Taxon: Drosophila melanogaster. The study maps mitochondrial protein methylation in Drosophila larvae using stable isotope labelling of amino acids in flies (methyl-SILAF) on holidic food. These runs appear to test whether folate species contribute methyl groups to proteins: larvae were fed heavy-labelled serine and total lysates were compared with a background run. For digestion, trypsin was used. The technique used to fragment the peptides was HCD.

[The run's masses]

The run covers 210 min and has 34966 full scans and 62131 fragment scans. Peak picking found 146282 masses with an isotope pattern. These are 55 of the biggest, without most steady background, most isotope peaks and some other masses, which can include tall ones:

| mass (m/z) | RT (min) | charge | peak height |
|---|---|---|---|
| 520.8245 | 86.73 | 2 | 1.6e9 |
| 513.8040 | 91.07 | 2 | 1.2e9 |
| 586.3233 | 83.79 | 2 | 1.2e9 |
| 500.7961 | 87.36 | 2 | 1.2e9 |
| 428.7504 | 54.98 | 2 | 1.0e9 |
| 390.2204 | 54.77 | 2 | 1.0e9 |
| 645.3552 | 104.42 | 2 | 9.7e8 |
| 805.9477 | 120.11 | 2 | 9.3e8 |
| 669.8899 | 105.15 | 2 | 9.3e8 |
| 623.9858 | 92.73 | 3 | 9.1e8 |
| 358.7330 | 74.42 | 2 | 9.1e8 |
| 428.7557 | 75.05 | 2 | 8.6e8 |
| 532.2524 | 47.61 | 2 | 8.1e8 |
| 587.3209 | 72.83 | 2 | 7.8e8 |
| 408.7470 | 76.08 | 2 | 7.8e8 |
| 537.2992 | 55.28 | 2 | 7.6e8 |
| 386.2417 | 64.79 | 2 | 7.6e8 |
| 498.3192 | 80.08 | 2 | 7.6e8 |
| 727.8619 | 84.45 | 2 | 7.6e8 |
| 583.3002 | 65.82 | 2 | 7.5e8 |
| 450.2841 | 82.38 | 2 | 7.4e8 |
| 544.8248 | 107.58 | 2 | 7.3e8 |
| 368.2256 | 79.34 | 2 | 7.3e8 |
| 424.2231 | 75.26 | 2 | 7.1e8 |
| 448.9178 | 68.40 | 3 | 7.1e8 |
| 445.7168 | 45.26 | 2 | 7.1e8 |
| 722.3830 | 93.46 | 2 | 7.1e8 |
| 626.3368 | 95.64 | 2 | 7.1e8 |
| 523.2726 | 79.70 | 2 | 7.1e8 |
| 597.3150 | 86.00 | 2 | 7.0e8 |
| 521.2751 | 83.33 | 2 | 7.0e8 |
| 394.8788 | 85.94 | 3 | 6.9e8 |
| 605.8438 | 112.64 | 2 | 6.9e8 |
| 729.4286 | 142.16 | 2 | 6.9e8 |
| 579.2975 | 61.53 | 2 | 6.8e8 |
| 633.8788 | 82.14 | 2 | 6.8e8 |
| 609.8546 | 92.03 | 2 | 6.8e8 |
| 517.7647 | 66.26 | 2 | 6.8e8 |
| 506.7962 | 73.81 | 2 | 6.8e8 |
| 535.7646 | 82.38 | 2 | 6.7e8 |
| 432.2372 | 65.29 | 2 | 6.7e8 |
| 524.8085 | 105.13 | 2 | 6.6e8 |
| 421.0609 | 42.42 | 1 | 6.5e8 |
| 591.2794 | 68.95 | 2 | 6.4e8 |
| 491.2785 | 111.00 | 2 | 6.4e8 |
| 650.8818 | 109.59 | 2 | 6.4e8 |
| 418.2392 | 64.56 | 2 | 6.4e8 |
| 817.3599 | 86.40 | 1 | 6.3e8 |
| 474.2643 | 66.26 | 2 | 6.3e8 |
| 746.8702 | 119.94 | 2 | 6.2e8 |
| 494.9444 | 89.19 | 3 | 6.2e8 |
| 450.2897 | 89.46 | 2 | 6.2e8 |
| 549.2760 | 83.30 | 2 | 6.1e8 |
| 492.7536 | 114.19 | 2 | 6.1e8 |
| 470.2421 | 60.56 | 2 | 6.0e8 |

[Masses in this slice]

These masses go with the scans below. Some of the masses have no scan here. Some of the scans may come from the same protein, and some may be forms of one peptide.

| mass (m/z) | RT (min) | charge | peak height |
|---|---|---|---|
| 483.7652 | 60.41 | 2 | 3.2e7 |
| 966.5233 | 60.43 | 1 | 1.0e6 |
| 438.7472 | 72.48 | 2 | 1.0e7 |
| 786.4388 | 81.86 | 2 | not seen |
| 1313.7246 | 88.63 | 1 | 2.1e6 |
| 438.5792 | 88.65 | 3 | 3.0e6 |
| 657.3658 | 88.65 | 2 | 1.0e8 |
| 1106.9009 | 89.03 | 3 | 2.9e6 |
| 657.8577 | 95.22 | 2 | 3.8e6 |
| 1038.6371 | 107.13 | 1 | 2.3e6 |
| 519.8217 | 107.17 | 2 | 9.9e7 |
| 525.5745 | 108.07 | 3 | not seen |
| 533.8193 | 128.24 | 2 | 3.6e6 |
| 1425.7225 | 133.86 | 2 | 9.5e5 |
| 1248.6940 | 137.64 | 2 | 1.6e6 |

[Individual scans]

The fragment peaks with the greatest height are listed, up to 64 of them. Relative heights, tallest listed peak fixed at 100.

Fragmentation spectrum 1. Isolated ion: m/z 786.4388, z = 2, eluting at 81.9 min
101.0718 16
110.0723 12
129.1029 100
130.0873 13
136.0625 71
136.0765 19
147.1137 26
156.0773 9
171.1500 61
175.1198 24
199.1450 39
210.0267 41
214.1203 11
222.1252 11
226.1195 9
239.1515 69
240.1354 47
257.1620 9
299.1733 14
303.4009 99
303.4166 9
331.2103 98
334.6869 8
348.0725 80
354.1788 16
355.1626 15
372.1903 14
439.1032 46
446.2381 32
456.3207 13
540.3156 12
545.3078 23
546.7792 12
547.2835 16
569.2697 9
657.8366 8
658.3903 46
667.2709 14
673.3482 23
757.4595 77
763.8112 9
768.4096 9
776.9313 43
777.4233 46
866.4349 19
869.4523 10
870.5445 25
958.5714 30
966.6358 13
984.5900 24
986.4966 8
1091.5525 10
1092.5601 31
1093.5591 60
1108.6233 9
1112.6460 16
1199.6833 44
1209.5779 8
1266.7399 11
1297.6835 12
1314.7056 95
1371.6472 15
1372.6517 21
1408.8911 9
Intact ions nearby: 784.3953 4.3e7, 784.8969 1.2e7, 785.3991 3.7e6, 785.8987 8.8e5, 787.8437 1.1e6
Matched peaks:
101.0718 a1
175.1198 y1
239.1515 b2-H2O
240.1354 b2-NH3
257.1620 b2
331.2103 y3
354.1788 b3-H2O
355.1626 b3-NH3
372.1903 b3
446.2381 y4
545.3078 y5
569.2697 b5-H2O
658.3903 y6
757.4595 y7
776.9313 parent-H2O++
777.4233 parent-NH3++
870.5445 y8
984.5900 y9
1112.6460 y10
1199.6833 y11
1297.6835 b12
1314.7056 y12
Suggested sequence: QKN[Deamidated]SQNIVLVDGVR isolated at M+1, 90%
From: acetyl-CoA C-acyltransferase (Mtpbeta, Q9W1H8)

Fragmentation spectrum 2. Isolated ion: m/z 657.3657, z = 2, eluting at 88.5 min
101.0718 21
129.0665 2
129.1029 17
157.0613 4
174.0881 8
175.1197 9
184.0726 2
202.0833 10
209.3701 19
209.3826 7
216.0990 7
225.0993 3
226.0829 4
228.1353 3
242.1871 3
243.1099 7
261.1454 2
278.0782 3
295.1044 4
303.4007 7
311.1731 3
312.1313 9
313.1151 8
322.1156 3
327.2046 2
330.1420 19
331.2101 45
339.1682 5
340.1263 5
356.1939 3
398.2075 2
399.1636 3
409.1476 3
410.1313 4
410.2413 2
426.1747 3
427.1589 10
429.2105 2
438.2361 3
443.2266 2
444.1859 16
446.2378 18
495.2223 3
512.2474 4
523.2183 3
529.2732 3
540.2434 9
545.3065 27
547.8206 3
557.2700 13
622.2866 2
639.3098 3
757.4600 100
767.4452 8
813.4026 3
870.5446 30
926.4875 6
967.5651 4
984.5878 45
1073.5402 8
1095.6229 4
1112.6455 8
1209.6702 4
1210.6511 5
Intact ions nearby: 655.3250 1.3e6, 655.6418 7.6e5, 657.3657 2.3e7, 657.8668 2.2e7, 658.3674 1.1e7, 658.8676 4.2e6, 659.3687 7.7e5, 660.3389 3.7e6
Matched peaks:
101.0718 Q immonium
174.0881 a2
175.1197 y1
184.0726 b2-H2O
202.0833 b2
216.0990 int SQ
228.1353 int NI
243.1099 int QN
312.1313 b3-H2O
313.1151 b3-NH3
327.2046 int NIV
330.1420 b3
331.2101 y3
356.1939 int QNI
426.1747 b4-H2O
427.1589 b4-NH3
429.2105 y4-NH3
443.2266 int SQNI
444.1859 b4
446.2378 y4
529.2732 a5
540.2434 b5-NH3
545.3065 y5
547.8206 y10-H2O++
557.2700 b5
639.3098 b6-NH3
757.4600 y7
870.5446 y8
967.5651 y9-NH3
984.5878 y9
1095.6229 y10-NH3
1112.6455 y10
Suggested sequence: NSQNIVLVDGVR, 99%
From: acetyl-CoA C-acyltransferase (Mtpbeta, Q9W1H8)

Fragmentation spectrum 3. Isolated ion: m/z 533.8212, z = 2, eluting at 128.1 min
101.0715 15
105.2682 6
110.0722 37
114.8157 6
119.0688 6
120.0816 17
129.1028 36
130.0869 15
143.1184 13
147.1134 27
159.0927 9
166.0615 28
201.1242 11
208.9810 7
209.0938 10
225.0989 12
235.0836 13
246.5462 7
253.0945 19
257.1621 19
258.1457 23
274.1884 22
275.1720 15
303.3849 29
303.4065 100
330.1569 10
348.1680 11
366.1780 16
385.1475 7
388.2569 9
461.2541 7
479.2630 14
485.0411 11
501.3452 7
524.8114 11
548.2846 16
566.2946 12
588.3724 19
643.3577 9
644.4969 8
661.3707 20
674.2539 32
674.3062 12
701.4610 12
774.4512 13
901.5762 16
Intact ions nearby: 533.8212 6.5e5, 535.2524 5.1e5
Matched peaks:
101.0715 Q immonium
110.0722 H immonium
129.1028 y1-H2O
130.0869 y1-NH3
147.1134 y1
166.0615 b1
201.1242 int SL
225.0989 a2
235.0836 b2-H2O
253.0945 b2
257.1621 y2-H2O
258.1457 y2-NH3
275.1720 y2
348.1680 b3-H2O
366.1780 b3
388.2569 y3
461.2541 b4-H2O
479.2630 b4
501.3452 y4
524.8114 parent-H2O++
548.2846 b5-H2O
566.2946 b5
588.3724 y5
661.3707 b6-H2O
701.4610 y6
774.4512 b7-H2O
901.5762 y8
Suggested sequence: [Formyl]-HSLLSLLQK, 90%
From: acetyl-CoA C-acyltransferase (Mtpbeta, Q9W1H8)

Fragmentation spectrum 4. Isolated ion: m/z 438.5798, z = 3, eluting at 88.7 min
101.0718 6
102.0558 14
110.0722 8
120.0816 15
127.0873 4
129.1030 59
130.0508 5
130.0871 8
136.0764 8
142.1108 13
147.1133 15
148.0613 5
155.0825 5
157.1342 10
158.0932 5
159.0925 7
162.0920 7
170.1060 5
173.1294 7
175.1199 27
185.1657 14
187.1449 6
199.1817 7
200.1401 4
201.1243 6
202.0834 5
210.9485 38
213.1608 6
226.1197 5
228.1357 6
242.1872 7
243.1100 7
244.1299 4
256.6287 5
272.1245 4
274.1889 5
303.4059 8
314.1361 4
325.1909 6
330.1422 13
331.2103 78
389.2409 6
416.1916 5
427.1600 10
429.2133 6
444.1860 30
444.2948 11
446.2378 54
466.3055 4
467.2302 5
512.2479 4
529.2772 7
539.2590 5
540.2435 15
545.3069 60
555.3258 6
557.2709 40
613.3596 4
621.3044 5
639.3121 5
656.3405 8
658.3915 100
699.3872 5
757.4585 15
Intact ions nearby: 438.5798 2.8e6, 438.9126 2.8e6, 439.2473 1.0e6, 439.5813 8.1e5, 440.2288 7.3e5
The same neutral mass as scan 2, at another charge and at about the same time. Recurring here: that scan's b3, b4, b5, y1, y3, y4, y5 and y7.
Matched peaks:
101.0718 Q immonium
158.0932 y1-NH3
175.1199 y1
185.1657 int IV-CO
200.1401 int NI-CO
202.0834 b2
213.1608 int IV
228.1357 int NI
243.1100 int QN
272.1245 int VDG
274.1889 y2
330.1422 b3
331.2103 y3
416.1916 a4
427.1600 b4-NH3
429.2133 y4-NH3
444.1860 b4
446.2378 y4
529.2772 a5
539.2590 b5-H2O
540.2435 b5-NH3
545.3069 y5
557.2709 b5
639.3121 b6-NH3
656.3405 b6
658.3915 y6
757.4585 y7
Suggested sequence: NSQNIVLVDGVR, 99%
From: acetyl-CoA C-acyltransferase (Mtpbeta, Q9W1H8)

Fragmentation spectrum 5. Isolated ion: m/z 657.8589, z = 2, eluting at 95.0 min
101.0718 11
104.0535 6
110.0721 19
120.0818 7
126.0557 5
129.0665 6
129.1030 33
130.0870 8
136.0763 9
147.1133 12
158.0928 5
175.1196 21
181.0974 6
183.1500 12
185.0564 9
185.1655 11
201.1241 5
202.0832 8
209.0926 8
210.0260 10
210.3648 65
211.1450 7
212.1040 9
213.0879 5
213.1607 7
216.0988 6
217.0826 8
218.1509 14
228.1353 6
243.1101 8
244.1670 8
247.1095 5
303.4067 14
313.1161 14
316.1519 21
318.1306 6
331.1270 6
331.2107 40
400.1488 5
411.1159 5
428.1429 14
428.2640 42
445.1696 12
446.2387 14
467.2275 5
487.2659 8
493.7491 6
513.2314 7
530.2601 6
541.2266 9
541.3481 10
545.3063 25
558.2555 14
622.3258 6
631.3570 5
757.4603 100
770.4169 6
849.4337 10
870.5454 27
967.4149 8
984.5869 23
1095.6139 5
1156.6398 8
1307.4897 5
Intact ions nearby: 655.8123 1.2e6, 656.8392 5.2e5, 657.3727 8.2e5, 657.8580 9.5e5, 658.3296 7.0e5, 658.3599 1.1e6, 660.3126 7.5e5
Relative to scan 4, the neutral mass is about 0.99 Da heavier. Recurring here: that scan's y1, y3, y4, y5 and y7. Shifted by that mass: that scan's b3 to 331.1270, b4 to 445.1696, b5 to 558.2555.
Matched peaks:
101.0718 Q immonium
158.0928 y1-NH3
175.1196 y1
185.0564 b2-H2O
185.1655 int IV-CO
213.1607 int IV
216.0988 int SQ
228.1353 int NI
243.1101 int QN
313.1161 b3-H2O
331.1270 b3
331.2107 y3
428.1429 b4-NH3
445.1696 b4
446.2387 y4
530.2601 a5
541.2266 b5-NH3
545.3063 y5
558.2555 b5
757.4603 y7
870.5454 y8
984.5869 y9
1095.6139 y10-NH3
Suggested sequence: N[Deamidated]SQNIVLVDGVR, 55%; NSQ[Deamidated]NIVLVDGVR, 45%
From: acetyl-CoA C-acyltransferase (Mtpbeta, Q9W1H8)

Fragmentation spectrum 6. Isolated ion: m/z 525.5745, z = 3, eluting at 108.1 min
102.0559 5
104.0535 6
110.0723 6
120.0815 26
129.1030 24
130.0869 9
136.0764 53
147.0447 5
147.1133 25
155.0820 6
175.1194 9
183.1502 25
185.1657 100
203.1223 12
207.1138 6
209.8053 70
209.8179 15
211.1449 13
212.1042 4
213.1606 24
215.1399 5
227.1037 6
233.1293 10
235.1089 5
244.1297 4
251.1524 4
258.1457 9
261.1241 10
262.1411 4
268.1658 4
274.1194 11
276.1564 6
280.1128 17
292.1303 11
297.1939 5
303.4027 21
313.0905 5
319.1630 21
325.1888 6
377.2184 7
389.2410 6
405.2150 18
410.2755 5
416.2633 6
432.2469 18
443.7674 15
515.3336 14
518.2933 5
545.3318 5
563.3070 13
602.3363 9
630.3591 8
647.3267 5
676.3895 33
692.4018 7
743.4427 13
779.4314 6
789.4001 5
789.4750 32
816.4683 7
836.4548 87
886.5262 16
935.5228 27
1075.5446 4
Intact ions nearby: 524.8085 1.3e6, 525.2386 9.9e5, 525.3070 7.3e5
Matched peaks: no assignments
Suggested sequence: unassigned
Some peaks fit a peptide that may have been co-isolated: IVGSFLIGDK [z=2] - y1 147.1133, b2 213.1606, y2 262.1411, y3 319.1630, y4 432.2469, y5 545.3318, y6 692.4018, y7 779.4314, y8 836.4548, y9 935.5228

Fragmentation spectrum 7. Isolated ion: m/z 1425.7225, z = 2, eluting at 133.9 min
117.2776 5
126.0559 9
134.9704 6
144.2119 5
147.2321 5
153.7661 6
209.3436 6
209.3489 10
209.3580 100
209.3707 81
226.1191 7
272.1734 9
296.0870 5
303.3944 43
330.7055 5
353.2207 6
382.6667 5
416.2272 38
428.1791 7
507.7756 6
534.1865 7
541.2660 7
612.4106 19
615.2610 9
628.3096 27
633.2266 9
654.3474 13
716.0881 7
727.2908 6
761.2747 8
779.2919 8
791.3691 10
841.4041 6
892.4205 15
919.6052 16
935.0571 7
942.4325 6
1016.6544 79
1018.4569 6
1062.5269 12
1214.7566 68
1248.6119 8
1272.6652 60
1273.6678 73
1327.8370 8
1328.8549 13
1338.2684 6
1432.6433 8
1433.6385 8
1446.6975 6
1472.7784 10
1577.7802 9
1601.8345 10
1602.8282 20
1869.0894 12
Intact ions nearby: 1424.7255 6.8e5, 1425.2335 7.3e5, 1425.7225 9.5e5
Matched peaks: no assignments
Suggested sequence: no peptide assigned

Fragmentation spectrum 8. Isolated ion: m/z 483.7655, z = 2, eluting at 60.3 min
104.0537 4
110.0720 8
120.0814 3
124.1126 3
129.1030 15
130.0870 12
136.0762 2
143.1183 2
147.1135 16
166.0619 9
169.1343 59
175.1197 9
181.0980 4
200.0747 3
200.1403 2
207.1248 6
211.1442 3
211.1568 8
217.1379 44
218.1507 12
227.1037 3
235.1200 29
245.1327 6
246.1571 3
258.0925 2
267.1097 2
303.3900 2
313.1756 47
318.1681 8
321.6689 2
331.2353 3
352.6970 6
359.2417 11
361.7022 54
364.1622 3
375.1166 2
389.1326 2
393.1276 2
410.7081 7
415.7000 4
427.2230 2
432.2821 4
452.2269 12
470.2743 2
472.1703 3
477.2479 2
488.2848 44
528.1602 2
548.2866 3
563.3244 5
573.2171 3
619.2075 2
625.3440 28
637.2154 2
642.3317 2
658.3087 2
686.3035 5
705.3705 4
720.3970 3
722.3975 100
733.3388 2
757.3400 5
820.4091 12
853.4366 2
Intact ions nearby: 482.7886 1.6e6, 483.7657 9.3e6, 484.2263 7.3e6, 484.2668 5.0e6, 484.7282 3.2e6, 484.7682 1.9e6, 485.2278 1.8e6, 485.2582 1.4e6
Matched peaks:
104.0537 M immonium
110.0720 H immonium
175.1197 y1
207.1248 int PH-CO
217.1379 a2
235.1200 int PH
245.1327 b2
246.1571 y2
267.1097 int HE
313.1756 y5++
352.6970 y6-H2O++
359.2417 y3
361.7022 y6++
364.1622 int PHE
427.2230 y7++
470.2743 y4-H2O
477.2479 int PHEL
488.2848 y4
548.2866 int PHELA
625.3440 y5
705.3705 y6-NH3
722.3975 y6
853.4366 y7
Suggested sequence: LMPHELAR, 99%
From: acetyl-CoA C-acyltransferase (Mtpbeta, Q9W1H8)
Likely co-fragmented peptide: M[Oxidation]PC[Carbamidomethyl]MTIAK [z=2] - y1 147.1135, y2 218.1507, y3 331.2353, y4 432.2821, y5 563.3244, b5 637.2154, y7 820.4091

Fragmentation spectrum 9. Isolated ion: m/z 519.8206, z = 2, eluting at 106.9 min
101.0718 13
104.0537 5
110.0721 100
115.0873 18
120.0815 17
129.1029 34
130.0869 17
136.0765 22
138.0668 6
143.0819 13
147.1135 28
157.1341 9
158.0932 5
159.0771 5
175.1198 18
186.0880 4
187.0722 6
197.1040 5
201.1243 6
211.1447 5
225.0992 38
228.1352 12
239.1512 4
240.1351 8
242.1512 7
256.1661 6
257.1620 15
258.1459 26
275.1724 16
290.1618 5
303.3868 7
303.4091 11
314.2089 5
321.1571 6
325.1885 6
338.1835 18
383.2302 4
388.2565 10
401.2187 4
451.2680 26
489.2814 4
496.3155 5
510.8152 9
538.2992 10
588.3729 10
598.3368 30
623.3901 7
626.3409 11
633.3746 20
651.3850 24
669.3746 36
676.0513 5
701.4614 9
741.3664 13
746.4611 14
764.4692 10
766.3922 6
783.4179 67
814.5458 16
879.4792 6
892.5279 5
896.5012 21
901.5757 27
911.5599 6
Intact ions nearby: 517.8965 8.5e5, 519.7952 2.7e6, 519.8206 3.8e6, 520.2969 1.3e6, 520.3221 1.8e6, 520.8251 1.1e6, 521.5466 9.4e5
Compared with scan 3, the neutral mass is about 28.00 Da lighter. The peaks in common include that scan's y1, y2, y3, y5, y6 and y8. Moved by the same mass: that scan's b2 to 225.0992, b3 to 338.1835, b4 to 451.2680, b5 to 538.2992.
Matched peaks:
101.0718 Q immonium
110.0721 H immonium
129.1029 y1-H2O
130.0869 y1-NH3
147.1135 y1
197.1040 a2
201.1243 int SL
225.0992 b2
242.1512 int LQ
257.1620 y2-H2O
258.1459 y2-NH3
275.1724 y2
314.2089 int SLL
338.1835 b3
388.2565 y3
451.2680 b4
510.8152 parent-H2O++
538.2992 b5
588.3729 y5
623.3901 a6
633.3746 b6-H2O
651.3850 b6
701.4614 y6
746.4611 b7-H2O
764.4692 b7
814.5458 y7
892.5279 b8
901.5757 y8
Suggested sequence: HSLLSLLQK, 99%
From: acetyl-CoA C-acyltransferase (Mtpbeta, Q9W1H8)
Likely co-fragmented peptide: AALNAFLYR [z=2] - b2 143.0819, y1 175.1198, b3 256.1661, y4 598.3368, y5 669.3746, y6 783.4179, y7 896.5012

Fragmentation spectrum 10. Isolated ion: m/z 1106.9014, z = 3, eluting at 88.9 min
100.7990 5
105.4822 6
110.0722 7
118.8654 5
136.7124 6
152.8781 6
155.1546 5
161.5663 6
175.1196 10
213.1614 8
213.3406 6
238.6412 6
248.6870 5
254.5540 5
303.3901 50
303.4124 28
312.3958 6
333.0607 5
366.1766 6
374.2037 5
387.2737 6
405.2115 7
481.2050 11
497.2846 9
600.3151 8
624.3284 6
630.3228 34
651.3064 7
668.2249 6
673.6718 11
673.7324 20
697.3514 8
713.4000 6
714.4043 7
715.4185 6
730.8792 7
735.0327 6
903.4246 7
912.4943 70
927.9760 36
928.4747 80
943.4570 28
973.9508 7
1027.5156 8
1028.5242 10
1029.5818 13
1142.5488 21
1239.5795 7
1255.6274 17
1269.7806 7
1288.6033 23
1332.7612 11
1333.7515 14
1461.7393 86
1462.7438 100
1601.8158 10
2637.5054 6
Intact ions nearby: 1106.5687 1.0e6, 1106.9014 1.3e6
Matched peaks: no assignments
Suggested sequence: no reliable match

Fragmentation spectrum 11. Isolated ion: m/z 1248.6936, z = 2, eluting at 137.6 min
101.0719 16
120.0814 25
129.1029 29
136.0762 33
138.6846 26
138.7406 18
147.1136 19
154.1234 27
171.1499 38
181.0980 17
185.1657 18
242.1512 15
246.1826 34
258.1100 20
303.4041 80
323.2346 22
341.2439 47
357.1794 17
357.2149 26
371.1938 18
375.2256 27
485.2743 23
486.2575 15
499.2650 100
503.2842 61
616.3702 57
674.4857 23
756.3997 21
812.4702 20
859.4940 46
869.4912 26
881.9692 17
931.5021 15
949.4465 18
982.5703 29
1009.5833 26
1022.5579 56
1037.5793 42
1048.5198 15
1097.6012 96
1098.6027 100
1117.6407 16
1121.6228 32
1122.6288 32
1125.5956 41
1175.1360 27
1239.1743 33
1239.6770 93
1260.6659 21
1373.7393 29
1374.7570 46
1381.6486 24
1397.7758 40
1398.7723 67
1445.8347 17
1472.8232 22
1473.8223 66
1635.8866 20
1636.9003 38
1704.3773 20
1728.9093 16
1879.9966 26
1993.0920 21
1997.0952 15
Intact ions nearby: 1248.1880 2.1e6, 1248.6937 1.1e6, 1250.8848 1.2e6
Matched peaks:
101.0719 Q immonium
129.1029 y1-H2O
136.0762 Y immonium
147.1136 y1
242.1512 int IQ
246.1826 y2
258.1100 int QE
357.1794 int QEV
357.2149 y3-H2O
371.1938 int IQE
375.2256 y3
485.2743 y4-H2O
486.2575 y4-NH3
499.2650 b4
503.2842 y4
616.3702 y5
756.3997 b6
859.4940 y8
869.4912 b7
931.5021 b16-NH3++
982.5703 b8
1022.5579 y9
1097.6012 b9
1098.6027 b9 isotope
1121.6228 y10
1122.6288 y10 isotope
1239.1743 parent-NH3++
1239.6770 parent-NH3++ isotope
1260.6659 b10
1373.7393 b11
1397.7758 y12
1398.7723 y12 isotope
1472.8232 b12
1473.8223 b12 isotope
1635.8866 b13
1636.9003 b13 isotope
Suggested sequence: NRLDKELIDYIVYGSVIQEVK isolated at M+2, 99%
From: acetyl-CoA C-acyltransferase (Mtpbeta, Q9W1H8)

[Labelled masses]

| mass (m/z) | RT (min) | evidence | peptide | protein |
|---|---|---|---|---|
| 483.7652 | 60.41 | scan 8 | LMPHELAR | Mtpbeta |
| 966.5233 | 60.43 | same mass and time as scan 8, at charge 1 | LMPHELAR | Mtpbeta |
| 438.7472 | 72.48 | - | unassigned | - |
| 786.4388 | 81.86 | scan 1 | QKN[Deamidated]SQNIVLVDGVR isolated at M+1 | Mtpbeta |
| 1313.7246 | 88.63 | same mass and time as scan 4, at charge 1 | NSQNIVLVDGVR | Mtpbeta |
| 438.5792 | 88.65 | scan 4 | NSQNIVLVDGVR | Mtpbeta |
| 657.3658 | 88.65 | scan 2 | NSQNIVLVDGVR | Mtpbeta |
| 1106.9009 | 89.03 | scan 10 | unassigned | - |
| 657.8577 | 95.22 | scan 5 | N[Deamidated]SQNIVLVDGVR (site uncertain) | Mtpbeta |
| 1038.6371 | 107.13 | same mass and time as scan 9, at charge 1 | HSLLSLLQK | Mtpbeta |
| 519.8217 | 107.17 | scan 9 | HSLLSLLQK | Mtpbeta |
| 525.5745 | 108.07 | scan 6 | unassigned | - |
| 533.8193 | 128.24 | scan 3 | [Formyl]-HSLLSLLQK | Mtpbeta |
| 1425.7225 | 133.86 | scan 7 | unassigned | - |
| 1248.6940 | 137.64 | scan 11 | NRLDKELIDYIVYGSVIQEVK isolated at M+2 | Mtpbeta |

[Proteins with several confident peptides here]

- Scans 1, 2, 3, 4, 5, 8, 9 and 11: 5 peptides of acetyl-CoA C-acyltransferase (Mtpbeta, Q9W1H8). These scans cover residues 38-51 and 64-101 of its 469 residues.